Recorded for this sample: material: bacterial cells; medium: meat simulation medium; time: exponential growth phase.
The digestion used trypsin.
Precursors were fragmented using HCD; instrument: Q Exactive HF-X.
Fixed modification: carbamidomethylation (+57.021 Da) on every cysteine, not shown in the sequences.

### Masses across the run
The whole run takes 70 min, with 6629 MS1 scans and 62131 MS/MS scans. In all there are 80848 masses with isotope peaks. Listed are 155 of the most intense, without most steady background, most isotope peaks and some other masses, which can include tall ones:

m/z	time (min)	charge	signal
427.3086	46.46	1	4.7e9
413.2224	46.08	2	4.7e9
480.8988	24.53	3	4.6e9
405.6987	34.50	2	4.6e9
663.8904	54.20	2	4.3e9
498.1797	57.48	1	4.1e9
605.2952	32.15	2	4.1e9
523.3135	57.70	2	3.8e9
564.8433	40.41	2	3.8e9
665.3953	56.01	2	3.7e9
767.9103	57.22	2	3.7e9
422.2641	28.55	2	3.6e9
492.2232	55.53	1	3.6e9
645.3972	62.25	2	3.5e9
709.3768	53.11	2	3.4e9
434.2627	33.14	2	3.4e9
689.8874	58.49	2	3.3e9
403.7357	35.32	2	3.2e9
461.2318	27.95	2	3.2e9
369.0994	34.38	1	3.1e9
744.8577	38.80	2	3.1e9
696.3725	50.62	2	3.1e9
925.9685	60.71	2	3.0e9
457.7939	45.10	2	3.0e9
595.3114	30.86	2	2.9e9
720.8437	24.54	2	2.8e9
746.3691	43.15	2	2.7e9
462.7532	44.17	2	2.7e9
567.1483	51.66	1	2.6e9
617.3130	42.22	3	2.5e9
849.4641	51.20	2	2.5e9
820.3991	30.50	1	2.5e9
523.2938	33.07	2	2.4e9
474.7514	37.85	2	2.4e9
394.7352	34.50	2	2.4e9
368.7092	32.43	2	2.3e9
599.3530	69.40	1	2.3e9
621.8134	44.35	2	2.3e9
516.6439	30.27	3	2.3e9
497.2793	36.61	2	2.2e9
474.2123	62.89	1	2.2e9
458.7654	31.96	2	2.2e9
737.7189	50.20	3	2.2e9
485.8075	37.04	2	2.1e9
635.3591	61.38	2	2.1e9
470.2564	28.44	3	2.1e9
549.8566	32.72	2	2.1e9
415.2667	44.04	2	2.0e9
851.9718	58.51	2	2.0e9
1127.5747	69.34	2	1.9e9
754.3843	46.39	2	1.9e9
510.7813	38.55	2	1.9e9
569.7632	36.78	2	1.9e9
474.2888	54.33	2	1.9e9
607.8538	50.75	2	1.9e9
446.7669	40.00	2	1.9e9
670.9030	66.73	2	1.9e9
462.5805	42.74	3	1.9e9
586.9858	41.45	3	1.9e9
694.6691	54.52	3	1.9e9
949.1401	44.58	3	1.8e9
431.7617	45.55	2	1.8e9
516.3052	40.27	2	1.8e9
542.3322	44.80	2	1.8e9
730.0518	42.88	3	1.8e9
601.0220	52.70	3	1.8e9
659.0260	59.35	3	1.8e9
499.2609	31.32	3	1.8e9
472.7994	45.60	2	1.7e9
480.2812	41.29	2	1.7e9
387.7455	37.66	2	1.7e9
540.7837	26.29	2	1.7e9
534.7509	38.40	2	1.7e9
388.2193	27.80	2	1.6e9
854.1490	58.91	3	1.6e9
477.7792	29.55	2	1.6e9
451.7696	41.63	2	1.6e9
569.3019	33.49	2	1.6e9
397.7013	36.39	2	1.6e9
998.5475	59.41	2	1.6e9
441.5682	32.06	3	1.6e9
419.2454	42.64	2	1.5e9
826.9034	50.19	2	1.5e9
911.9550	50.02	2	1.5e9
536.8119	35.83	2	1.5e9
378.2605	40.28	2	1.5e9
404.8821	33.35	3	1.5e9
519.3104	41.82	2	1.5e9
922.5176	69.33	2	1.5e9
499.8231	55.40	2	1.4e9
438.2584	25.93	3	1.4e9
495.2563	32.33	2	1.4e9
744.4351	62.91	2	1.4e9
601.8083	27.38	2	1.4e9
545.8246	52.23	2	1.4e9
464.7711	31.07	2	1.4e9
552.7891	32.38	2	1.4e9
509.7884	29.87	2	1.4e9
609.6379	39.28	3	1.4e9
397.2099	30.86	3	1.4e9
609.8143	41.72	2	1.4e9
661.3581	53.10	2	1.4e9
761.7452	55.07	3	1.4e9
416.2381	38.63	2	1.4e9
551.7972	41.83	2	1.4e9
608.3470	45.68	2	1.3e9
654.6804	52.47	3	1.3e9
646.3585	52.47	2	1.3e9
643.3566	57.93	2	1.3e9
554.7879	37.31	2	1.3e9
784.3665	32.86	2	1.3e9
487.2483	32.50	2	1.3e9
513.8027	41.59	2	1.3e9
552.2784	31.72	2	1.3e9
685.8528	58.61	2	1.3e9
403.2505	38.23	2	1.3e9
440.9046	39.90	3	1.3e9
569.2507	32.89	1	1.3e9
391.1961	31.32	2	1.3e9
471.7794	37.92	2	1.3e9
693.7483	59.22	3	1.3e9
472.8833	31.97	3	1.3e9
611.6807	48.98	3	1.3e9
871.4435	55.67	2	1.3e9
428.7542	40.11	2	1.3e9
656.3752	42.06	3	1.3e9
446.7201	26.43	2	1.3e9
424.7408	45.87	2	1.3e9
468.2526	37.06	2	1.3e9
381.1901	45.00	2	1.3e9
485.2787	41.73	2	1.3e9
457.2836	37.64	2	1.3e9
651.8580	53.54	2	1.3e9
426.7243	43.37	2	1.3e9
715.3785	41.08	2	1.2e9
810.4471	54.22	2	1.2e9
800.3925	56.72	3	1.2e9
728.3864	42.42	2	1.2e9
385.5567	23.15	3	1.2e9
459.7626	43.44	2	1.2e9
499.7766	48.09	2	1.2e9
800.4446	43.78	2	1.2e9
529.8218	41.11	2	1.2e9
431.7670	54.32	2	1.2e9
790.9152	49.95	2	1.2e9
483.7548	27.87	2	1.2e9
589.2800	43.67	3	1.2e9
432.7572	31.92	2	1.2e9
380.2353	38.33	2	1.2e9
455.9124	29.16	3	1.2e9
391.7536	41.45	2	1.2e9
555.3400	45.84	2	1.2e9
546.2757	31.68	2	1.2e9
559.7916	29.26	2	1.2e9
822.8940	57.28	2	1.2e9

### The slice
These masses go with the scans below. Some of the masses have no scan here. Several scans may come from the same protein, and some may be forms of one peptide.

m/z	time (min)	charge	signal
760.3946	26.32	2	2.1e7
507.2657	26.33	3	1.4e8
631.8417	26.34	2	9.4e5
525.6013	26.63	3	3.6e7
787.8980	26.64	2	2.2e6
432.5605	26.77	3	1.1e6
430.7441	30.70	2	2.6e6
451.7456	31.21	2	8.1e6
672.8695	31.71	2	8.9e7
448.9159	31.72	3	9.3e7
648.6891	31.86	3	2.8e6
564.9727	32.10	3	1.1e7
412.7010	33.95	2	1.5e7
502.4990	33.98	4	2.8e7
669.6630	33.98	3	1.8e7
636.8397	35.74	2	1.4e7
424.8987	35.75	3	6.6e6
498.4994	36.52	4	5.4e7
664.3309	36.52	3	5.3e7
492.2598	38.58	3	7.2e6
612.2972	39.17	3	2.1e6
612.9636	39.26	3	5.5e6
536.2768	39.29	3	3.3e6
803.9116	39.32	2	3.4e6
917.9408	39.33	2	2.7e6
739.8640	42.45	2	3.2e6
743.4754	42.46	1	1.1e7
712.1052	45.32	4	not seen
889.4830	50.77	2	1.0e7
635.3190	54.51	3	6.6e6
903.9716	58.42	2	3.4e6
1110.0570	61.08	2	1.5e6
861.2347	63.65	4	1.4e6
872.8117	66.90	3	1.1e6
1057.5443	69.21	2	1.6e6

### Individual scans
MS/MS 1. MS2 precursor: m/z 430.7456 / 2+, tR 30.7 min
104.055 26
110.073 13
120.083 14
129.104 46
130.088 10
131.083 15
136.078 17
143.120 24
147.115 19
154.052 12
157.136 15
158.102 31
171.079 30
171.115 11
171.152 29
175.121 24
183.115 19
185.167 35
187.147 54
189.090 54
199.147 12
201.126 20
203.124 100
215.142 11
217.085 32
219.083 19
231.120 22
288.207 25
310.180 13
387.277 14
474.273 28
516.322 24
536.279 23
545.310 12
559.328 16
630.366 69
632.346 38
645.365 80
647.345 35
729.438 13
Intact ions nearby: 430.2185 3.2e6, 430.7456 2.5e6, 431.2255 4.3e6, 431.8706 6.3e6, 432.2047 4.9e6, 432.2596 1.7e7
Candidate sequences:
1. MVAGLNQK: probable
Fragment annotation:
| m/z | ion |
|---|---|
| 104.055 | M immonium |
| 129.104 | y1-H2O |
| 130.088 | y1-NH3 |
| 147.115 | y1 |
| 203.124 | a2 |
| 231.120 | b2 |
| 559.328 | y5 |
| 630.366 | y6 |
| 729.438 | y7 |

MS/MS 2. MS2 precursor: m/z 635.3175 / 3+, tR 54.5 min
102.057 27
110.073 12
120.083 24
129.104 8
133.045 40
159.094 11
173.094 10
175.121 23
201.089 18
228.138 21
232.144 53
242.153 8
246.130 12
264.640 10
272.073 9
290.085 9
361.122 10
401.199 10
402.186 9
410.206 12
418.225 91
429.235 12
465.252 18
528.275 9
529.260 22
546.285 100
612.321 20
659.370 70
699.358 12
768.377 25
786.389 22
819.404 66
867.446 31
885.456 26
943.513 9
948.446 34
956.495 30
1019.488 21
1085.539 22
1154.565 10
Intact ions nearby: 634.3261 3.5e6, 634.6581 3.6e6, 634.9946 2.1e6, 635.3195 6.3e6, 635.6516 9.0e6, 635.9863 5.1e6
Candidate sequences:
1. IDVHFSSVAECLQWGR: secure
Fragment annotation:
| m/z | ion |
|---|---|
| 102.057 | E immonium |
| 110.073 | H immonium |
| 120.083 | F immonium |
| 133.045 | C(cam) immonium |
| 159.094 | W immonium |
| 173.094 | int. AE-CO |
| 175.121 | y1 |
| 201.089 | int. AE |
| 232.144 | y2 |
| 242.153 | int. LQ |
| 272.073 | int. EC-H2O |
| 290.085 | int. EC |
| 361.122 | int. AEC |
| 401.199 | y3-NH3 |
| 402.186 | int. CLQ |
| 410.206 | y6^2+ |
| 418.225 | y3 |
| 465.252 | b4 |
| 528.275 | y4-H2O |
| 529.260 | y4-NH3 |
| 546.285 | y4 |
| 612.321 | b5 |
| 659.370 | y5 |
| 699.358 | b6 |
| 768.377 | b7-H2O |
| 786.389 | b7 |
| 819.404 | y6 |
| 867.446 | b8-H2O |
| 885.456 | b8 |
| 948.446 | y7 |
| 956.495 | b9 |
| 1019.488 | y8 |
| 1085.539 | b10 |

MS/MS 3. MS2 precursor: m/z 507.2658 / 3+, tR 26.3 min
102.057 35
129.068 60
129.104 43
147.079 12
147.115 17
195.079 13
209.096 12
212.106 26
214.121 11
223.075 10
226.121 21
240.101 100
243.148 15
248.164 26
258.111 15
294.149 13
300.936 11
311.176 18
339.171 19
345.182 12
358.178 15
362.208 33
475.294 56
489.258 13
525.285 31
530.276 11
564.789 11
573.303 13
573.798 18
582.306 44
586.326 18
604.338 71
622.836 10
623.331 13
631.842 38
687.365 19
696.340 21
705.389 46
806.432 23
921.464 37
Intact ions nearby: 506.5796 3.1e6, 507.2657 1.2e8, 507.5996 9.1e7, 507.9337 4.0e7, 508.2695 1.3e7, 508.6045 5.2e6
Candidate sequences:
1. EQVNKDTTELNTK: secure
Fragment annotation:
| m/z | ion |
|---|---|
| 102.057 | a1 |
| 129.104 | y1-H2O |
| 147.115 | y1 |
| 214.121 | int. VN |
| 240.101 | b2-H2O |
| 243.148 | int. NK |
| 248.164 | y2 |
| 258.111 | b2 |
| 339.171 | b3-H2O |
| 345.182 | y3-NH3 |
| 358.178 | int. NKD |
| 362.208 | y3 |
| 475.294 | y4 |
| 525.285 | y9^2+ |
| 573.303 | y10-H2O^2+ |
| 573.798 | y10-NH3^2+ |
| 582.306 | y10^2+ |
| 586.326 | y5-H2O |
| 604.338 | y5 |
| 622.836 | y11-H2O^2+ |
| 623.331 | y11-NH3^2+ |
| 631.842 | y11^2+ |
| 696.340 | b6-H2O |
| 705.389 | y6 |
| 806.432 | y7 |
| 921.464 | y8 |

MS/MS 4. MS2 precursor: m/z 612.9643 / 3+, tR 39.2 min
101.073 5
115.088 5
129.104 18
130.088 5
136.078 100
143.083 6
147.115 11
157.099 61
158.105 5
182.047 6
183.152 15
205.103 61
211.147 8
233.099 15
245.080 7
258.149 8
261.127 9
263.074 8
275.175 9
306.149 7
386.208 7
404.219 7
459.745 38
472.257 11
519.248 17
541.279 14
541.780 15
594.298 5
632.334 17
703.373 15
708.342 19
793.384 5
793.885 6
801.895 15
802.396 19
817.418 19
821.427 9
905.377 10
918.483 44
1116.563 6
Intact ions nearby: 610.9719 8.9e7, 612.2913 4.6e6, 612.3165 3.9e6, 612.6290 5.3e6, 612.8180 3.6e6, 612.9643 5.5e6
Candidate sequences:
1. TMDENKDALNALDEQK with an M+2 precursor: secure
Fragment annotation:
| m/z | ion |
|---|---|
| 101.073 | Q immonium |
| 129.104 | y1-H2O |
| 130.088 | y1-NH3 |
| 147.115 | y1 |
| 205.103 | a2 |
| 233.099 | b2 |
| 258.149 | y2-NH3 |
| 275.175 | y2 |
| 386.208 | y3-H2O |
| 404.219 | y3 |
| 519.248 | y4 |
| 632.334 | y5 |
| 703.373 | y6 |
| 793.384 | y14-NH3^2+ |
| 793.885 | y14-NH3^2+ 13C |
| 801.895 | y14^2+ |
| 802.396 | y14^2+ 13C |
| 817.418 | y7 |
| 905.377 | b8 |
| 1116.563 | y10 |

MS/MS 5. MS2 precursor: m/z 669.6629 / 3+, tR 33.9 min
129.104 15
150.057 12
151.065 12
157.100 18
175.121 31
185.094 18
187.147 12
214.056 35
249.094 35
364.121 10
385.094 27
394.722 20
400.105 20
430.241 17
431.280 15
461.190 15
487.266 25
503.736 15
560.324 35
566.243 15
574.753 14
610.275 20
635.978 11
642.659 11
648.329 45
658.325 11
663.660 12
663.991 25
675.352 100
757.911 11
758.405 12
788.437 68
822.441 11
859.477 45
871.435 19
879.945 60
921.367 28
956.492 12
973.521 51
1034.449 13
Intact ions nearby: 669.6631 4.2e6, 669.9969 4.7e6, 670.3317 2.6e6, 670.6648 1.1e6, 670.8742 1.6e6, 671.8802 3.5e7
Candidate sequences:
1. TM[Oxidation]DENKDALNALDEQKR: secure
Fragment annotation:
| m/z | ion |
|---|---|
| 175.121 | y1 |
| 185.094 | b2-CH4SO |
| 249.094 | b2 |
| 364.121 | b3 |
| 394.722 | y6^2+ |
| 430.241 | y7^2+ |
| 431.280 | y3 |
| 461.190 | b8^2+ |
| 487.266 | y8^2+ |
| 560.324 | y4 |
| 566.243 | b10-NH3^2+ |
| 574.753 | b10^2+ |
| 610.275 | b11^2+ |
| 635.978 | y16^3+ |
| 648.329 | p-CH4SO^3+ |
| 658.325 | y5-NH3 |
| 663.660 | p-H2O^3+ |
| 663.991 | p-NH3^3+ |
| 675.352 | y5 |
| 757.911 | y13^2+ |
| 788.437 | y6 |
| 859.477 | y7 |
| 871.435 | y15-NH3^2+ |
| 879.945 | y15^2+ |
| 921.367 | b8 |
| 956.492 | y8-NH3 |
| 973.521 | y8 |

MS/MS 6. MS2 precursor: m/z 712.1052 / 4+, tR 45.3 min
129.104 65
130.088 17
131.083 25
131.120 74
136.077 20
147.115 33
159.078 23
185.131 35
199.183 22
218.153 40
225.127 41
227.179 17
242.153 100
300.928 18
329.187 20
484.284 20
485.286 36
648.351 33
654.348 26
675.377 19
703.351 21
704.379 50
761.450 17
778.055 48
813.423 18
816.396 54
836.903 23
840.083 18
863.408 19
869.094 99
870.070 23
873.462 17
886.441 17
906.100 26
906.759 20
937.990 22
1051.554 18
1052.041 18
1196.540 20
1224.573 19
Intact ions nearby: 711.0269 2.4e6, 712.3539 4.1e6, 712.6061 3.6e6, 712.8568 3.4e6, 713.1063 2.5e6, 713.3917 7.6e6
Candidate sequences:
1. LQSADNDNLEEAKKDQEELTNLEAK: probable
Fragment annotation:
| m/z | ion |
|---|---|
| 129.104 | y1-H2O |
| 130.088 | y1-NH3 |
| 147.115 | y1 |
| 218.153 | y2 |
| 225.127 | b2-NH3 |
| 242.153 | b2 |
| 329.187 | b3 |
| 675.377 | y6 |
| 873.462 | y15^2+ |
| 937.990 | y16^2+ |
| 1051.554 | y18^2+ |

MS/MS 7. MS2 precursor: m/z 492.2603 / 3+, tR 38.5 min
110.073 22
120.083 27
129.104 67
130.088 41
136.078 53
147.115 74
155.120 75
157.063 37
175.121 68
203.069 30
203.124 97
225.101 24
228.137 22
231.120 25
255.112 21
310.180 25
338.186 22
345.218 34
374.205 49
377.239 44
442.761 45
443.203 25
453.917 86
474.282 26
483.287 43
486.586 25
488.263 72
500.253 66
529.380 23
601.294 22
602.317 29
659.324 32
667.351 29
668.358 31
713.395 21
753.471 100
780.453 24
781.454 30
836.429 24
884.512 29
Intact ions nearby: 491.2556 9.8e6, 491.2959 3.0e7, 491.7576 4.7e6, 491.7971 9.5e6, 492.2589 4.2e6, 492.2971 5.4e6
Candidate sequences:
1. DRLDLDRDAMVR: probable
Fragment annotation:
| m/z | ion |
|---|---|
| 175.121 | y1 |
| 255.112 | b2-NH3 |
| 374.205 | y6^2+ |
| 453.917 | y11^3+ |
| 486.586 | p-NH3^3+ |
| 488.263 | y8^2+ |
| 500.253 | b4 |
| 601.294 | b10^2+ |
| 602.317 | y10^2+ |

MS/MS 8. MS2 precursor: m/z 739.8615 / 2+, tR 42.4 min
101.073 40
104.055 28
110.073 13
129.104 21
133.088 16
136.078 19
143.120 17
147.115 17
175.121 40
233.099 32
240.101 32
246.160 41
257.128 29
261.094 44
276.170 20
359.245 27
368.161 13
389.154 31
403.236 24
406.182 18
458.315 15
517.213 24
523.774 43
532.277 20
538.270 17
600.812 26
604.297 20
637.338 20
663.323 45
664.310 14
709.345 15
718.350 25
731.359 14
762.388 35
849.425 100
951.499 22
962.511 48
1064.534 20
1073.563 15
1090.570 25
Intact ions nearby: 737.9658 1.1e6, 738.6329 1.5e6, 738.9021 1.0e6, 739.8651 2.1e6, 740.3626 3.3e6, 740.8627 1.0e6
Candidate sequences:
1. MEQQLSVMENAAK: secure
Fragment annotation:
| m/z | ion |
|---|---|
| 101.073 | Q immonium |
| 104.055 | M immonium |
| 129.104 | y1-H2O |
| 147.115 | y1 |
| 233.099 | a2 |
| 257.128 | int. QQ |
| 261.094 | b2 |
| 389.154 | b3 |
| 403.236 | y4 |
| 517.213 | b4 |
| 532.277 | y5 |
| 600.812 | y11-H2O^2+ |
| 663.323 | y6 |
| 762.388 | y7 |
| 849.425 | y8 |
| 962.511 | y9 |
| 1090.570 | y10 |

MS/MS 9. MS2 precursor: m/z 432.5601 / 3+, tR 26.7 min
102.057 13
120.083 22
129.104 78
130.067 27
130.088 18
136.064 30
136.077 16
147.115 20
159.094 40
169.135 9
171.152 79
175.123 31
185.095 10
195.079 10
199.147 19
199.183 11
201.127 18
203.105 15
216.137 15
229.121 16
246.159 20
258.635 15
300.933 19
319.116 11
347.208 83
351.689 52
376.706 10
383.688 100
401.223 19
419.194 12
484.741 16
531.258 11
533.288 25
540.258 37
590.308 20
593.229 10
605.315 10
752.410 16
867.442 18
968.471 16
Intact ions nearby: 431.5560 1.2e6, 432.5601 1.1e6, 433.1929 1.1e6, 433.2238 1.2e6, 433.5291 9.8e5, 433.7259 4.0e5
Candidate sequences:
1. VVETDSNFKEK: probable
Fragment annotation:
| m/z | ion |
|---|---|
| 102.057 | E immonium |
| 120.083 | F immonium |
| 129.104 | y1-H2O |
| 130.067 | y2-NH3^2+ |
| 130.088 | y1-NH3 |
| 147.115 | y1 |
| 171.152 | a2 |
| 199.147 | b2 |
| 376.706 | y6^2+ |
| 484.741 | y8^2+ |
| 540.258 | y9-H2O^2+ |
| 752.410 | y6 |
| 867.442 | y7 |
| 968.471 | y8 |

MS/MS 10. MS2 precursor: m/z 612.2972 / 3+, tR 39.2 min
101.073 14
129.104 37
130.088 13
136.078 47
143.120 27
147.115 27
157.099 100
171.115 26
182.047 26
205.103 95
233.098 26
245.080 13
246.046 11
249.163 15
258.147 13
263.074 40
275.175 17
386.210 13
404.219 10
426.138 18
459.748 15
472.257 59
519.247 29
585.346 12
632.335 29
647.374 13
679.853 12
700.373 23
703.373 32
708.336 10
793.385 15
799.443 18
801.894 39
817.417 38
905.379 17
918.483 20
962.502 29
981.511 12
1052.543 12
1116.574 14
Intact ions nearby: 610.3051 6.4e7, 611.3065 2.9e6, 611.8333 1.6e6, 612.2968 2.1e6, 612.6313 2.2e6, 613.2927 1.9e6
Candidate sequences:
1. TMDENKDALNALDEQK: secure
Fragment annotation:
| m/z | ion |
|---|---|
| 101.073 | Q immonium |
| 129.104 | y1-H2O |
| 130.088 | y1-NH3 |
| 147.115 | y1 |
| 205.103 | a2 |
| 233.098 | b2 |
| 245.080 | int. DE |
| 258.147 | y2-NH3 |
| 275.175 | y2 |
| 386.210 | y3-H2O |
| 404.219 | y3 |
| 519.247 | y4 |
| 632.335 | y5 |
| 679.853 | y12^2+ |
| 703.373 | y6 |
| 793.385 | y14-NH3^2+ |
| 801.894 | y14^2+ |
| 817.417 | y7 |
| 905.379 | b8 |
| 1116.574 | y10 |

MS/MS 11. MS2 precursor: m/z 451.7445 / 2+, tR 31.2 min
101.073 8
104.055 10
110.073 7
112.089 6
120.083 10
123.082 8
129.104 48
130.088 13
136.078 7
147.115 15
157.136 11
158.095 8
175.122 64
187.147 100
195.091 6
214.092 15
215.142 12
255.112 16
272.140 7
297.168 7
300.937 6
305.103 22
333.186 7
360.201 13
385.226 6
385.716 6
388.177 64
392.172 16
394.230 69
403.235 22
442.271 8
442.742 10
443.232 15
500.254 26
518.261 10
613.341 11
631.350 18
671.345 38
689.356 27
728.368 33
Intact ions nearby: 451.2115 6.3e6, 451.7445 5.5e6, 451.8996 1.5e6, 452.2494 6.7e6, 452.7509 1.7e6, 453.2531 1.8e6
Candidate sequences:
1. DRLDLDR: secure
Fragment annotation:
| m/z | ion |
|---|---|
| 112.089 | R-NH3 immonium |
| 158.095 | y1-NH3 |
| 175.122 | y1 |
| 255.112 | b2-NH3 |
| 272.140 | b2 |
| 385.226 | b3 |
| 385.716 | y6-NH3^2+ |
| 394.230 | y6^2+ |
| 403.235 | y3 |
| 442.742 | p-H2O^2+ |
| 443.232 | p-NH3^2+ |
| 500.254 | b4 |
| 518.261 | y4 |
| 613.341 | b5 |
| 631.350 | y5 |
| 728.368 | b6 |

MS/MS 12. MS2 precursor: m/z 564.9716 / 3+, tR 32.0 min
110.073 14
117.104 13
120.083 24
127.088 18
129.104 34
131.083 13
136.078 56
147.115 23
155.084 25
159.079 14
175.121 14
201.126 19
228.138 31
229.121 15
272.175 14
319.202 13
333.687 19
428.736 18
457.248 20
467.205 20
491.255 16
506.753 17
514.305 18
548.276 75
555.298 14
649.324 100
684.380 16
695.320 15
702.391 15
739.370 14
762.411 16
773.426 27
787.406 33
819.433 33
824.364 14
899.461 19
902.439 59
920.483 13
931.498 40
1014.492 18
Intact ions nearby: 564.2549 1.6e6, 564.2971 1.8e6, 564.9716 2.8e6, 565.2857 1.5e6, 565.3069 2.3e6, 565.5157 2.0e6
Candidate sequences:
1. KGTAGVTSATGLTGGDATK: secure
Fragment annotation:
| m/z | ion |
|---|---|
| 129.104 | y1-H2O |
| 131.083 | int. GT-CO |
| 147.115 | y1 |
| 159.079 | int. GT |
| 201.126 | int. VT |
| 228.138 | int. AGV |
| 319.202 | y3 |
| 428.736 | b10-H2O^2+ |
| 457.248 | b11-H2O^2+ |
| 491.255 | y5 |
| 514.305 | b6 |
| 548.276 | y6 |
| 649.324 | y7 |
| 684.380 | b8-H2O |
| 702.391 | b8 |
| 762.411 | y8 |
| 773.426 | b9 |
| 819.433 | y9 |
| 920.483 | y10 |
| 931.498 | b11 |

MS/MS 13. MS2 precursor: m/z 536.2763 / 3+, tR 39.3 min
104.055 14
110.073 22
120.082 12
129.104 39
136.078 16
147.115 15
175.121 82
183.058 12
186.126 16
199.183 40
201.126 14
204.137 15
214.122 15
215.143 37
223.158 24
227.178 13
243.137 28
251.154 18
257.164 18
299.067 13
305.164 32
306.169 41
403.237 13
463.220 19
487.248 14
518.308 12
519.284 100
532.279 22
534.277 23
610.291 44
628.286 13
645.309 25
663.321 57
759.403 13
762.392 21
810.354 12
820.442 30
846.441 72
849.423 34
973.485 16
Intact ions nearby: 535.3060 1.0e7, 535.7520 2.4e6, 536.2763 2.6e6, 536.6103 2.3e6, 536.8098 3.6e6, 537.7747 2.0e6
Compared with scan 8, this peptide measures about 128.10 Da heavier. Shared peaks include that scan's y1, y4, y5, y6, y7 and y8. Shifted by that mass: that scan's b4 to 645.309 (b5 here).
Candidate sequences:
1. KMEQQLSVMENAAK: secure
Fragment annotation:
| m/z | ion |
|---|---|
| 104.055 | M immonium |
| 129.104 | y1-H2O |
| 147.115 | y1 |
| 201.126 | y2-NH3 |
| 403.237 | y4 |
| 532.279 | y5 |
| 628.286 | b5-NH3 |
| 645.309 | b5 |
| 663.321 | y6 |
| 762.392 | y7 |
| 849.423 | y8 |

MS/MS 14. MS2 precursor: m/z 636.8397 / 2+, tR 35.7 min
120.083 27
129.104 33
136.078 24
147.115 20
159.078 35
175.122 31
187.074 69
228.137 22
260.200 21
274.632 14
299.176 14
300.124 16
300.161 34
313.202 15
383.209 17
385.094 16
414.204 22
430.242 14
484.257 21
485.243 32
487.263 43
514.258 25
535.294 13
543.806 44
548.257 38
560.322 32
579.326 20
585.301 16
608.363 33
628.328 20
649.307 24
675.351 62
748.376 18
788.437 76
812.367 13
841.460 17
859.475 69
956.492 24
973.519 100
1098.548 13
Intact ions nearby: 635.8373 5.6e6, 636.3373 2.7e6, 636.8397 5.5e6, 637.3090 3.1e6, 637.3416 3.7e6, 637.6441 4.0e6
Against scan 5, this peptide measures about 734.30 Da lighter. Shared peaks include that scan's y1, y4, y5, y6, y7, y7^2+, y8 and y8^2+.
Candidate sequences:
1. DALNALDEQKR: secure
Fragment annotation:
| m/z | ion |
|---|---|
| 159.078 | a2 |
| 175.122 | y1 |
| 187.074 | b2 |
| 228.137 | int. LN |
| 299.176 | int. ALN |
| 300.161 | b3 |
| 414.204 | b4 |
| 430.242 | y7^2+ |
| 485.243 | b5 |
| 487.263 | y8^2+ |
| 535.294 | y9-NH3^2+ |
| 543.806 | y9^2+ |
| 560.322 | y4 |
| 579.326 | y10^2+ |
| 628.328 | p-NH3^2+ |
| 675.351 | y5 |
| 788.437 | y6 |
| 841.460 | y7-H2O |
| 859.475 | y7 |
| 956.492 | y8-NH3 |
| 973.519 | y8 |
| 1098.548 | b10 |

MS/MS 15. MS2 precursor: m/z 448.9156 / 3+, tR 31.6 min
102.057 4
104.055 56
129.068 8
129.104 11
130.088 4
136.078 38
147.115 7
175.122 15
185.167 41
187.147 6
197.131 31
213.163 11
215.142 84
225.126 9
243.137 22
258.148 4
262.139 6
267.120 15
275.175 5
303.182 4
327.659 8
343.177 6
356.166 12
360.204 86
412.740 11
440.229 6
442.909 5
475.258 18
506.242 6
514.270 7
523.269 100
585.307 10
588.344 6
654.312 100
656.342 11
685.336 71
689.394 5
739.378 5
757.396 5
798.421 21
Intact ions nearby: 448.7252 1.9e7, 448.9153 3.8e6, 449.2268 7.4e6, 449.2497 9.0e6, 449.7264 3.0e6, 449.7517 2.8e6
Candidate sequences:
1. LREDAATLAEQK: probable
Fragment annotation:
| m/z | ion |
|---|---|
| 102.057 | E immonium |
| 129.104 | y1-H2O |
| 130.088 | y1-NH3 |
| 147.115 | y1 |
| 258.148 | y2-NH3 |
| 275.175 | y2 |
| 442.909 | p-H2O^3+ |
| 475.258 | y4 |
| 514.270 | b4 |
| 585.307 | b5 |
| 588.344 | y5 |
| 656.342 | b6 |
| 689.394 | y6 |
| 739.378 | b7-H2O |
| 757.396 | b7 |

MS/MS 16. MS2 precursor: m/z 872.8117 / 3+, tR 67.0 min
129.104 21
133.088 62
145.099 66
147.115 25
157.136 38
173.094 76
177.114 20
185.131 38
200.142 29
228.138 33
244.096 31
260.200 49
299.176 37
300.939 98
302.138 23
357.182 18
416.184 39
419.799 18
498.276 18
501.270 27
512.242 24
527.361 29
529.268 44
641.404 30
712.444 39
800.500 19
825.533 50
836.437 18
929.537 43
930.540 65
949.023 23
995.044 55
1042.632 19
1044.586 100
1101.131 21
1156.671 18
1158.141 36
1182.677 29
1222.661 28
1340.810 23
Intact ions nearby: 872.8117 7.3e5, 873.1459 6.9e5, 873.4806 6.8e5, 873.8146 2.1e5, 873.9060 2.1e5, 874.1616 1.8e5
Candidate sequences:
1. TAENIVEALGDHAIDEIIANPAVLK: secure
Fragment annotation:
| m/z | ion |
|---|---|
| 129.104 | y1-H2O |
| 145.099 | a2 |
| 147.115 | y1 |
| 157.136 | int. AL-CO |
| 173.094 | b2 |
| 185.131 | int. AL |
| 200.142 | int. NI-CO |
| 228.138 | int. NI |
| 244.096 | int. EN |
| 260.200 | y2 |
| 299.176 | int. IAN |
| 302.138 | b3 |
| 357.182 | int. ENI |
| 416.184 | b4 |
| 501.270 | a5 |
| 512.242 | b5-NH3 |
| 527.361 | y5 |
| 529.268 | b5 |
| 641.404 | y6 |
| 712.444 | y7 |
| 825.533 | y8 |
| 930.540 | y18^2+ |
| 995.044 | y19^2+ |
| 1044.586 | y20^2+ |
| 1101.131 | y21^2+ |
| 1158.141 | y22^2+ |
| 1182.677 | y11 |
| 1222.661 | y23^2+ |

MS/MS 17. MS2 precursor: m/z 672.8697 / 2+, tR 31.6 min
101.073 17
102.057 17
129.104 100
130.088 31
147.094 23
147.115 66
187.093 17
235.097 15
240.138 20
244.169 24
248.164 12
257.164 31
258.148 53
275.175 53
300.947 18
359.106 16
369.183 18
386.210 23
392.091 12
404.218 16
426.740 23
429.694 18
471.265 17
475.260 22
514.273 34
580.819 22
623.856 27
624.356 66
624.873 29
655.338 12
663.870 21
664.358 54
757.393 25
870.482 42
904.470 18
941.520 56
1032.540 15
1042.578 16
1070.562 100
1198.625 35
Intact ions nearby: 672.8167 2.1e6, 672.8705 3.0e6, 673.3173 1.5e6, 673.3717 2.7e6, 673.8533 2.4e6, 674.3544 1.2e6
The same neutral mass as scan 15, in a different charge state and at about the same time. The peaks in common include scan 15's b4, b7, y1, y2 and y4.
Candidate sequences:
1. LREDAATLAEQK: probable
Fragment annotation:
| m/z | ion |
|---|---|
| 101.073 | Q immonium |
| 102.057 | E immonium |
| 129.104 | y1-H2O |
| 130.088 | y1-NH3 |
| 147.115 | y1 |
| 257.164 | y2-H2O |
| 258.148 | y2-NH3 |
| 275.175 | y2 |
| 386.210 | y3-H2O |
| 404.218 | y3 |
| 426.740 | b8-H2O^2+ |
| 471.265 | b9^2+ |
| 475.260 | y4 |
| 514.273 | b4 |
| 663.870 | p-H2O^2+ |
| 664.358 | p-NH3^2+ |
| 757.393 | b7 |
| 870.482 | b8 |
| 941.520 | b9 |
| 1070.562 | b10 |
| 1198.625 | b11 |

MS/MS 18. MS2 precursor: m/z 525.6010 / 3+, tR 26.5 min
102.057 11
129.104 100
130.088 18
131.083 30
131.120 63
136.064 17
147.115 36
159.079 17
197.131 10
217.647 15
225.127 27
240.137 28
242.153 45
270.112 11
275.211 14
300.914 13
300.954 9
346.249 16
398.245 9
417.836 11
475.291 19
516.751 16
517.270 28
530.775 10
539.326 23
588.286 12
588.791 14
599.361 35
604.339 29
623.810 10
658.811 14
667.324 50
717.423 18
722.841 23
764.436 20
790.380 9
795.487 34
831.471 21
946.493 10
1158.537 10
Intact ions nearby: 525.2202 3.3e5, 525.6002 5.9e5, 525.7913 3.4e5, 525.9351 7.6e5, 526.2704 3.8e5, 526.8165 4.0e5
Candidate sequences:
1. LQSADNDNLEEAKK: secure
Fragment annotation:
| m/z | ion |
|---|---|
| 102.057 | E immonium |
| 129.104 | y1-H2O |
| 130.088 | y1-NH3 |
| 131.083 | int. SA-CO |
| 147.115 | y1 |
| 159.079 | int. SA |
| 225.127 | b2-NH3 |
| 242.153 | b2 |
| 275.211 | y2 |
| 346.249 | y3 |
| 475.291 | y4 |
| 530.775 | y9^2+ |
| 588.286 | y10^2+ |
| 588.791 | y10^2+ 13C |
| 604.339 | y5 |
| 623.810 | y11^2+ |
| 658.811 | y12-NH3^2+ |
| 667.324 | y12^2+ |
| 717.423 | y6 |
| 722.841 | y13-NH3^2+ |
| 831.471 | y7 |
| 946.493 | y8 |
| 1158.537 | y10-NH3 |

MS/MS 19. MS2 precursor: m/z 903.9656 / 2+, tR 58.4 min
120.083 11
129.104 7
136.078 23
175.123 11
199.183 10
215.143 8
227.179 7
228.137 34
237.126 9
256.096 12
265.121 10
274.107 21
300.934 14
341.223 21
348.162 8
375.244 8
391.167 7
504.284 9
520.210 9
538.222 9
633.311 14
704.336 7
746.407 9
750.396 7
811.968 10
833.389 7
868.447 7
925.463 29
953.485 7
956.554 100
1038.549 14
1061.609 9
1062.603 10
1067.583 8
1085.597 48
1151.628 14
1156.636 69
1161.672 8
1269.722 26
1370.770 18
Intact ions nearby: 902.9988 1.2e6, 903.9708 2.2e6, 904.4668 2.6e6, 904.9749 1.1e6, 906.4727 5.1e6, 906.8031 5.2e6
Candidate sequences:
1. GDTYTLAEPLLEESLR: probable
Fragment annotation:
| m/z | ion |
|---|---|
| 136.078 | Y immonium |
| 175.123 | y1 |
| 199.183 | int. LL-CO |
| 215.143 | int. TL |
| 227.179 | int. LL |
| 237.126 | int. TY-CO |
| 256.096 | b3-H2O |
| 265.121 | int. TY |
| 274.107 | b3 |
| 375.244 | y3 |
| 504.284 | y4 |
| 520.210 | b5-H2O |
| 538.222 | b5 |
| 704.336 | b7-H2O |
| 746.407 | y6 |
| 956.554 | y8 |
| 1067.583 | y9-H2O |
| 1085.597 | y9 |
| 1156.636 | y10 |
| 1269.722 | y11 |
| 1370.770 | y12 |

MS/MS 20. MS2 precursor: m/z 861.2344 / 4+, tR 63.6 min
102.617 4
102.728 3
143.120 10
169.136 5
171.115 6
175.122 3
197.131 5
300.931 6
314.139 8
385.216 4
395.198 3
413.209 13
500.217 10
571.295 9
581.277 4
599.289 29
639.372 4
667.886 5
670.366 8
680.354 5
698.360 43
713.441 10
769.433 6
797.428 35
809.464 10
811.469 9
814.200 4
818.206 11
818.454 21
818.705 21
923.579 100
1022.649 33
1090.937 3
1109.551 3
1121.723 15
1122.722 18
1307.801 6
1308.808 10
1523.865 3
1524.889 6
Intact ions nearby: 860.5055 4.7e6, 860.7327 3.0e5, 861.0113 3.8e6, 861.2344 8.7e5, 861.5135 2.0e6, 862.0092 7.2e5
Candidate sequences:
1. AVPTNMQVILVGDKDQLPSVGPGQVLHDLLASK with an M+2 precursor: outside chance
Fragment annotation:
| m/z | ion |
|---|---|
| 143.120 | a2 |
| 171.115 | b2 |
| 639.372 | y12^2+ |
| 667.886 | y13^2+ |
| 809.464 | y16^2+ |

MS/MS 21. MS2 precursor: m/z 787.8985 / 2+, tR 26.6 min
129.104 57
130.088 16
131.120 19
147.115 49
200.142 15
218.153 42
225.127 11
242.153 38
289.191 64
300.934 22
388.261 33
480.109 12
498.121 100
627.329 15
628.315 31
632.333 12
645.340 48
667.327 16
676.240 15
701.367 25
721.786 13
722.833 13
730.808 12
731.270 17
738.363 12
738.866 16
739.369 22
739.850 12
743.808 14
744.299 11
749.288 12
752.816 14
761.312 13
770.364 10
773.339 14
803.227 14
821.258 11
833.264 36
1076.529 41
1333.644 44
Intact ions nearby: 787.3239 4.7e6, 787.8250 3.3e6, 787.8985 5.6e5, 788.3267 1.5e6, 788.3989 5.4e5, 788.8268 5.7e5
The same neutral mass as scan 18, at another charge and at about the same time. Shared peaks include that scan's b2, y1 and y12^2+.
Candidate sequences:
1. LQSADNDNLEEAKK: uncertain
Fragment annotation:
| m/z | ion |
|---|---|
| 130.088 | y1-NH3 |
| 147.115 | y1 |
| 225.127 | b2-NH3 |
| 242.153 | b2 |
| 667.327 | y12^2+ |
| 722.833 | y13-NH3^2+ |
| 1333.644 | y12 |

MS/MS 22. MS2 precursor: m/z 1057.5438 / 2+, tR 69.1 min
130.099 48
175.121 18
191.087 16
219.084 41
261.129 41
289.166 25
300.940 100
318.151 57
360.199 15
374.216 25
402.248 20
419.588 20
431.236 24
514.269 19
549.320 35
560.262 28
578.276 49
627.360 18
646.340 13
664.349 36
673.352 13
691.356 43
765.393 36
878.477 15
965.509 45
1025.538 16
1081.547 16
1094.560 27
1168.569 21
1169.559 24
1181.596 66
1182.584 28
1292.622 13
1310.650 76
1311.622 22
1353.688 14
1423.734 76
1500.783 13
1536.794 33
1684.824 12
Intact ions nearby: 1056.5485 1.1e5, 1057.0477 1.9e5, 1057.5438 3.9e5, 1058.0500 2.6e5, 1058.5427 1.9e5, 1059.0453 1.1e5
Candidate sequences:
1. SMVLM[Oxidation]ILESESLTDFLNR: secure
Fragment annotation:
| m/z | ion |
|---|---|
| 175.121 | y1 |
| 191.087 | a2 |
| 219.084 | b2 |
| 261.129 | int. LM[Oxidation] |
| 289.166 | y2 |
| 318.151 | b3 |
| 360.199 | int. VLM[Oxidation] |
| 374.216 | int. LM[Oxidation]I |
| 402.248 | y3 |
| 431.236 | b4 |
| 549.320 | y4 |
| 560.262 | b5-H2O |
| 578.276 | b5 |
| 627.360 | b6-CH4SO |
| 646.340 | y5-H2O |
| 664.349 | y5 |
| 673.352 | b6-H2O |
| 691.356 | b6 |
| 765.393 | y6 |
| 878.477 | y7 |
| 965.509 | y8 |
| 1025.538 | p-CH4SO^2+ |
| 1094.560 | y9 |
| 1181.596 | y10 |
| 1292.622 | y11-H2O |
| 1310.650 | y11 |
| 1423.734 | y12 |
| 1536.794 | y13 |

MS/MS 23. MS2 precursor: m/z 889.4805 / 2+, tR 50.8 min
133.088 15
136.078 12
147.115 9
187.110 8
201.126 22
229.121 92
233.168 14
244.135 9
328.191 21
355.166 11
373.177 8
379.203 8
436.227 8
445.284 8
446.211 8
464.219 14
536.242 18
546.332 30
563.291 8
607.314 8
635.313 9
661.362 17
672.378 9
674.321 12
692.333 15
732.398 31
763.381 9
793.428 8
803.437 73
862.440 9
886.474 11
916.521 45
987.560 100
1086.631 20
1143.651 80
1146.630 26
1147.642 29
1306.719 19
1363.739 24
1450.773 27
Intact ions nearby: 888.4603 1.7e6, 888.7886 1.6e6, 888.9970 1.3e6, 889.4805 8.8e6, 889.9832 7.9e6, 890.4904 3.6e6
Candidate sequences:
1. VEVSGYGVAIAADTGGAIK: secure
Fragment annotation:
| m/z | ion |
|---|---|
| 136.078 | Y immonium |
| 147.115 | y1 |
| 187.110 | int. VS |
| 201.126 | a2 |
| 229.121 | b2 |
| 328.191 | b3 |
| 373.177 | int. EVSG |
| 445.284 | y5 |
| 546.332 | y6 |
| 607.314 | a6 |
| 635.313 | b6 |
| 661.362 | y7 |
| 674.321 | b7-H2O |
| 692.333 | b7 |
| 732.398 | y8 |
| 803.437 | y9 |
| 862.440 | b9 |
| 916.521 | y10 |
| 987.560 | y11 |
| 1086.631 | y12 |
| 1143.651 | y13 |
| 1306.719 | y14 |
| 1363.739 | y15 |
| 1450.773 | y16 |

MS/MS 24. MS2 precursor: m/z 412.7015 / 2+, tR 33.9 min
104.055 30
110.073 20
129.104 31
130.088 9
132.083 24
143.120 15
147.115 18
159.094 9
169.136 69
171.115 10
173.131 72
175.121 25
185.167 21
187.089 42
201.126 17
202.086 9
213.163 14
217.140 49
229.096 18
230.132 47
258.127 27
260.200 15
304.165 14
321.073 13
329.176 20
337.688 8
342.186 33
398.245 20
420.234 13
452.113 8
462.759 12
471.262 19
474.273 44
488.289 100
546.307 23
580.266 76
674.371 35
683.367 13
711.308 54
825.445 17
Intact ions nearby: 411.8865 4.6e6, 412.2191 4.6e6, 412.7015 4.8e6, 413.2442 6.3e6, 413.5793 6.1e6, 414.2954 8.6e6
Candidate sequences: no confident match

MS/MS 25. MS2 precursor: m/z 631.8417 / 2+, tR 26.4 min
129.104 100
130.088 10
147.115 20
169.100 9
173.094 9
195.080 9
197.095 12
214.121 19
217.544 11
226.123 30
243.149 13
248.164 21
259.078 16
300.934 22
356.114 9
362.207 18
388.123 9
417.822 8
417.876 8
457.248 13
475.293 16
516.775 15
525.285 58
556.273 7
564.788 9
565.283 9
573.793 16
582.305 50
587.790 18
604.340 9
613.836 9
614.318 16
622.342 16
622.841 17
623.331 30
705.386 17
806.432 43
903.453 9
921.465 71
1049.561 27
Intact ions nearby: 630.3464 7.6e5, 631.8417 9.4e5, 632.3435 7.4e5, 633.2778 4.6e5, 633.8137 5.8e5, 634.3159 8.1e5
Against scan 3, this peptide measures about 257.11 Da lighter. The two peak together, so the shorter may have broken off the longer in the ion source. Shared peaks include that scan's y3, y4, y5, y6, y7, y8, y9^2+ and y10^2+.
Candidate sequences:
1. VNKDTTELNTK: secure
Fragment annotation:
| m/z | ion |
|---|---|
| 129.104 | y1-H2O |
| 130.088 | y1-NH3 |
| 147.115 | y1 |
| 197.095 | b2-NH3 |
| 214.121 | b2 |
| 243.149 | int. NK |
| 248.164 | y2 |
| 362.207 | y3 |
| 457.248 | b4 |
| 475.293 | y4 |
| 516.775 | y9-NH3^2+ |
| 525.285 | y9^2+ |
| 573.793 | y10-NH3^2+ |
| 582.305 | y10^2+ |
| 604.340 | y5 |
| 622.841 | p-H2O^2+ |
| 623.331 | p-NH3^2+ |
| 705.386 | y6 |
| 806.432 | y7 |
| 903.453 | y8-H2O |
| 921.465 | y8 |
| 1049.561 | y9 |

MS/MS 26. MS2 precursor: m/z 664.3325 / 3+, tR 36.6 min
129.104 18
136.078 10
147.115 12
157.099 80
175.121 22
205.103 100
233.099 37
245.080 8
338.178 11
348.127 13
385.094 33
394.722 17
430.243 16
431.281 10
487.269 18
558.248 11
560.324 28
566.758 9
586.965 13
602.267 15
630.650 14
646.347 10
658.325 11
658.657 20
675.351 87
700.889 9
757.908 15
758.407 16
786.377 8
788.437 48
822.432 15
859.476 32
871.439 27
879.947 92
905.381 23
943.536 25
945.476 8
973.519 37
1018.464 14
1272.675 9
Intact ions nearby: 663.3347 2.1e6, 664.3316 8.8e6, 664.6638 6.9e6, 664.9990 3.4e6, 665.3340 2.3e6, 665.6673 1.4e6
Against scan 5, this peptide measures about 15.99 Da lighter. Recurring here: scan 5's y5, y6, y6^2+, y7, y7^2+, y8, y13^2+ and y15^2+. Shifted by that mass, divided by the ion's charge: scan 5's b2 to 233.099, b3 to 348.127, b8 to 905.381, b10^2+ to 566.758, y16^3+ to 630.650.
Candidate sequences:
1. TMDENKDALNALDEQKR: secure
Fragment annotation:
| m/z | ion |
|---|---|
| 175.121 | y1 |
| 205.103 | a2 |
| 233.099 | b2 |
| 245.080 | int. DE |
| 338.178 | y5^2+ |
| 348.127 | b3 |
| 394.722 | y6^2+ |
| 430.243 | y7^2+ |
| 431.281 | y3 |
| 558.248 | b10-NH3^2+ |
| 560.324 | y4 |
| 566.758 | b10^2+ |
| 586.965 | y15^3+ |
| 630.650 | y16^3+ |
| 658.325 | p-H2O^3+ |
| 658.657 | p-NH3^3+ |
| 675.351 | y5 |
| 700.889 | y12^2+ |
| 757.908 | y13^2+ |
| 758.407 | y13^2+ 13C |
| 788.437 | y6 |
| 822.432 | y14^2+ |
| 859.476 | y7 |
| 871.439 | y15-NH3^2+ |
| 879.947 | y15^2+ |
| 905.381 | b8 |
| 945.476 | y16^2+ |
| 973.519 | y8 |
| 1018.464 | b9 |
| 1272.675 | y11 |

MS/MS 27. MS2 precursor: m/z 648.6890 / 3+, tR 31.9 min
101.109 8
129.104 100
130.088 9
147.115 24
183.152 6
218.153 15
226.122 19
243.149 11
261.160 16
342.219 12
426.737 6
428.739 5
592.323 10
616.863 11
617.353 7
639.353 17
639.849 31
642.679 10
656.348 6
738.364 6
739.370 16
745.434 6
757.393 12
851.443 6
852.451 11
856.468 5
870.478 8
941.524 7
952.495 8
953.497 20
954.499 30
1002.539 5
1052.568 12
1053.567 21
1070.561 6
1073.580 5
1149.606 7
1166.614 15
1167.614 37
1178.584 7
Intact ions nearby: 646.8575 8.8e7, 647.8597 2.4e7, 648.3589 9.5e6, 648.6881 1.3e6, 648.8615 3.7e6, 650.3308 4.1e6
Candidate sequences:
1. LREDAATLAEQKEQVNK with an M+1 precursor: secure
Fragment annotation:
| m/z | ion |
|---|---|
| 101.109 | K immonium |
| 129.104 | y1-H2O |
| 130.088 | y1-NH3 |
| 147.115 | y1 |
| 243.149 | y2-H2O |
| 261.160 | y2 |
| 342.219 | y3-H2O |
| 426.737 | b8-H2O^2+ |
| 428.739 | y7-NH3^2+ |
| 642.679 | p-NH3^3+ |
| 656.348 | b6 |
| 745.434 | y6 |
| 757.393 | b7 |
| 856.468 | y7-NH3 |
| 870.478 | b8 |
| 941.524 | b9 |
| 1002.539 | y8 |
| 1052.568 | b10-H2O |
| 1053.567 | b10-H2O 13C |
| 1070.561 | b10 |
| 1073.580 | y9 |

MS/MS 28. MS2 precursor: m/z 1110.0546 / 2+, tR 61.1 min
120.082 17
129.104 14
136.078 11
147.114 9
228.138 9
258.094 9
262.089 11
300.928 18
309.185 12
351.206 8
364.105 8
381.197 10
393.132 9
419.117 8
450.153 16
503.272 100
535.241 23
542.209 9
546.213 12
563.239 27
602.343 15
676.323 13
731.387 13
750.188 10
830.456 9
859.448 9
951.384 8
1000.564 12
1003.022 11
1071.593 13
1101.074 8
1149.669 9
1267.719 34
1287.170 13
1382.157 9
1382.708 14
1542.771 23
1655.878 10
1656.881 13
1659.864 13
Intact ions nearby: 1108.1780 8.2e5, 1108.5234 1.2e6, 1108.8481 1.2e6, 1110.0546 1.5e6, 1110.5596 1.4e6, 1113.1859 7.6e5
Candidate sequences:
1. NM[Oxidation]MGLICDPVAGLVEVPCVK with an M+1 precursor: probable
2. NMM[Oxidation]GLICDPVAGLVEVPCVK with an M+1 precursor: outside chance
Fragment annotation for the first candidate:
| m/z | ion |
|---|---|
| 129.104 | y1-H2O |
| 147.114 | y1 |
| 228.138 | int. VAG |
| 258.094 | int. PC |
| 262.089 | b2 |
| 393.132 | b3 |
| 450.153 | b4 |
| 503.272 | y4 |
| 535.241 | a5 |
| 546.213 | b5-NH3 |
| 563.239 | b5 |
| 602.343 | y5 |
| 676.323 | b6 |
| 731.387 | y6 |
| 830.456 | y7 |
| 951.384 | b8 |
| 1000.564 | y9 |
| 1071.593 | y10 |
| 1267.719 | y12 |
| 1542.771 | y14 |
| 1655.878 | y15 |
| 1656.881 | y15 13C |

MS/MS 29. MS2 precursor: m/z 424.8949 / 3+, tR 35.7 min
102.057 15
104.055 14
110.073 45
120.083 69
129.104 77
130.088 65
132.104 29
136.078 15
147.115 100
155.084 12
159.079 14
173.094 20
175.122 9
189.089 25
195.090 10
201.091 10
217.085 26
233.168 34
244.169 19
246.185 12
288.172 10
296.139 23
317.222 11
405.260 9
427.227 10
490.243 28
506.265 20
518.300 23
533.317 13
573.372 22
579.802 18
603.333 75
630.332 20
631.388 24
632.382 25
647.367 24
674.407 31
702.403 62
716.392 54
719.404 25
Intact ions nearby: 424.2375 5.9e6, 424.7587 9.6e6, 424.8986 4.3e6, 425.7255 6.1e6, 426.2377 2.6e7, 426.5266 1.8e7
Candidate sequences:
1. DALNALDEQKR: uncertain
Fragment annotation:
| m/z | ion |
|---|---|
| 159.079 | a2 |
| 175.122 | y1 |

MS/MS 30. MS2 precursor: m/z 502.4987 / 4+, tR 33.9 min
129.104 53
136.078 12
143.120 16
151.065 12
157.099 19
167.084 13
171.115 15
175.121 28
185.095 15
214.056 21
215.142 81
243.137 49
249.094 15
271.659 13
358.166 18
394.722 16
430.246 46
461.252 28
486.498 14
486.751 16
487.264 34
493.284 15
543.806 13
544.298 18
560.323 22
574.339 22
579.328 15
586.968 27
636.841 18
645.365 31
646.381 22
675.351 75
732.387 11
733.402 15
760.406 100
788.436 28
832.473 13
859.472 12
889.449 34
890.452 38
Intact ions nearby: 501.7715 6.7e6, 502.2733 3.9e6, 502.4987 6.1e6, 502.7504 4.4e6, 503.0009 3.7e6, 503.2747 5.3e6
The same neutral mass as scan 5, at another charge and at about the same time. Shared peaks include scan 5's b2, y1, y4, y5, y6, y6^2+, y7 and y8^2+.
Candidate sequences:
1. TM[Oxidation]DENKDALNALDEQKR: secure
Fragment annotation:
| m/z | ion |
|---|---|
| 175.121 | y1 |
| 185.095 | b2-CH4SO |
| 249.094 | b2 |
| 271.659 | y4-H2O^2+ |
| 358.166 | int. LDE |
| 394.722 | y6^2+ |
| 486.498 | p-CH4SO^4+ |
| 486.751 | p-CH4SO^4+ 13C |
| 487.264 | y8^2+ |
| 543.806 | y9^2+ |
| 560.323 | y4 |
| 579.328 | y10^2+ |
| 586.968 | y15^3+ |
| 636.841 | y11^2+ |
| 675.351 | y5 |
| 788.436 | y6 |
| 859.472 | y7 |

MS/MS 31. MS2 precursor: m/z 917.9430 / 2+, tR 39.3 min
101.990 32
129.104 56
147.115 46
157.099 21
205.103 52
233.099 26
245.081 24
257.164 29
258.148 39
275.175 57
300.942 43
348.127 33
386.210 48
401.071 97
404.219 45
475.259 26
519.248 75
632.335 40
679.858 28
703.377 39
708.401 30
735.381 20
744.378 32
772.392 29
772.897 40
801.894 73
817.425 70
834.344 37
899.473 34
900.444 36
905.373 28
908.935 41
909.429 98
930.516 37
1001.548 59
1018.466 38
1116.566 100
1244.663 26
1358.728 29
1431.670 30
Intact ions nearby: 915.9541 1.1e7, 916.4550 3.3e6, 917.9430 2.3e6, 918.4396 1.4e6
The same neutral mass as scan 10, at another charge and at about the same time. Shared peaks include scan 10's y2, y3, y4, y5, y6, y10, y12^2+ and y14^2+.
Candidate sequences:
1. TMDENKDALNALDEQK: secure
Fragment annotation:
| m/z | ion |
|---|---|
| 129.104 | y1-H2O |
| 147.115 | y1 |
| 205.103 | a2 |
| 233.099 | b2 |
| 245.081 | int. DE |
| 257.164 | y2-H2O |
| 258.148 | y2-NH3 |
| 275.175 | y2 |
| 348.127 | b3 |
| 386.210 | y3-H2O |
| 404.219 | y3 |
| 519.248 | y4 |
| 632.335 | y5 |
| 679.858 | y12^2+ |
| 703.377 | y6 |
| 735.381 | y13-H2O^2+ |
| 744.378 | y13^2+ |
| 801.894 | y14^2+ |
| 834.344 | b7 |
| 905.373 | b8 |
| 908.935 | p-H2O^2+ |
| 909.429 | p-NH3^2+ |
| 1001.548 | y9 |
| 1018.466 | b9 |
| 1116.566 | y10 |
| 1244.663 | y11 |
| 1431.670 | b13 |

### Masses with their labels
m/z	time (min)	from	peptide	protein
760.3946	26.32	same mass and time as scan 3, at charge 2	EQVNKDTTELNTK	3D domain-containing protein (A0AAW9JVB1)
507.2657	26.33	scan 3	EQVNKDTTELNTK	3D domain-containing protein (A0AAW9JVB1)
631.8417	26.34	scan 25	VNKDTTELNTK	3D domain-containing protein (A0AAW9JVB1)
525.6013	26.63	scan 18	LQSADNDNLEEAKK	3D domain-containing protein (A0AAW9JVB1)
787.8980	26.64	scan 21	LQSADNDNLEEAKK (uncertain)	3D domain-containing protein (A0AAW9JVB1), if the peptide is right
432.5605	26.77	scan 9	VVETDSNFKEK	recD2
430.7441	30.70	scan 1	MVAGLNQK	recD2
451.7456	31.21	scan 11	DRLDLDR	sdaAA
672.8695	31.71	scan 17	LREDAATLAEQK	3D domain-containing protein (A0AAW9JVB1)
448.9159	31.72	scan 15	LREDAATLAEQK	3D domain-containing protein (A0AAW9JVB1)
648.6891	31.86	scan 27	LREDAATLAEQKEQVNK with an M+1 precursor	3D domain-containing protein (A0AAW9JVB1)
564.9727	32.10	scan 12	KGTAGVTSATGLTGGDATK	sdaAA
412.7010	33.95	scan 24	unassigned	-
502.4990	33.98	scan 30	TM[Oxidation]DENKDALNALDEQKR	3D domain-containing protein (A0AAW9JVB1)
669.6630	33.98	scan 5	TM[Oxidation]DENKDALNALDEQKR	3D domain-containing protein (A0AAW9JVB1)
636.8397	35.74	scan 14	DALNALDEQKR	3D domain-containing protein (A0AAW9JVB1)
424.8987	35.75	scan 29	DALNALDEQKR (uncertain)	3D domain-containing protein (A0AAW9JVB1), if the peptide is right
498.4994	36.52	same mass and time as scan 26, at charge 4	TMDENKDALNALDEQKR	3D domain-containing protein (A0AAW9JVB1)
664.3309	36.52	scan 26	TMDENKDALNALDEQKR	3D domain-containing protein (A0AAW9JVB1)
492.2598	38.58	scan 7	DRLDLDRDAMVR	sdaAA
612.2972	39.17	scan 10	TMDENKDALNALDEQK	3D domain-containing protein (A0AAW9JVB1)
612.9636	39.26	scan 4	TMDENKDALNALDEQK with an M+2 precursor	3D domain-containing protein (A0AAW9JVB1)
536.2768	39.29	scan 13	KMEQQLSVMENAAK	sdaAA
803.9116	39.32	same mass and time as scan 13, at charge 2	KMEQQLSVMENAAK	sdaAA
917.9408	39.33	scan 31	TMDENKDALNALDEQK	3D domain-containing protein (A0AAW9JVB1)
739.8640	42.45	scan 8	MEQQLSVMENAAK	sdaAA
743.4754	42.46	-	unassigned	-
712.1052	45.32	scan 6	LQSADNDNLEEAKKDQEELTNLEAK	3D domain-containing protein (A0AAW9JVB1)
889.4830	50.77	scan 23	VEVSGYGVAIAADTGGAIK	3D domain-containing protein (A0AAW9JVB1)
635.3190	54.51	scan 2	IDVHFSSVAECLQWGR	3D domain-containing protein (A0AAW9JVB1)
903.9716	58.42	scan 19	GDTYTLAEPLLEESLR	recD2
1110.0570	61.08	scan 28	NM[Oxidation]MGLICDPVAGLVEVPCVK with an M+1 precursor (site uncertain)	sdaAA
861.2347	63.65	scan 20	AVPTNMQVILVGDKDQLPSVGPGQVLHDLLASK with an M+2 precursor (only a guess)	recD2, if the peptide is right
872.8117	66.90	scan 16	TAENIVEALGDHAIDEIIANPAVLK	recD2
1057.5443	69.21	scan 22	SMVLM[Oxidation]ILESESLTDFLNR	3D domain-containing protein (A0AAW9JVB1)

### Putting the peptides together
- Scans 1, 9, 16 and 19: 4 peptides of ATP-dependent RecD2 DNA helicase (recD2, A0AAW9KAV6). These scans cover residues 40-50, 115-147 and 246-261 of its 844 residues. Scan 20 may belong here too.
- Scans 2, 3, 4, 5, 6, 10, 14, 15, 17, 18, 22, 23, 25, 26, 27, 30 and 31: 12 peptides of 3D domain-containing protein (RAK27_02780, A0AAW9JVB1). These scans cover residues 114-131, 138-187, 194-210, 318-336 and 340-355 of its 364 residues. Scans 21 and 29 may belong here too.
- Scans 7, 8, 11, 12, 13 and 28: 6 peptides of L-serine dehydratase (sdaAA, A0AAW9K9X0). These scans cover residues 40-72, 129-140 and 201-220 of its 290 residues.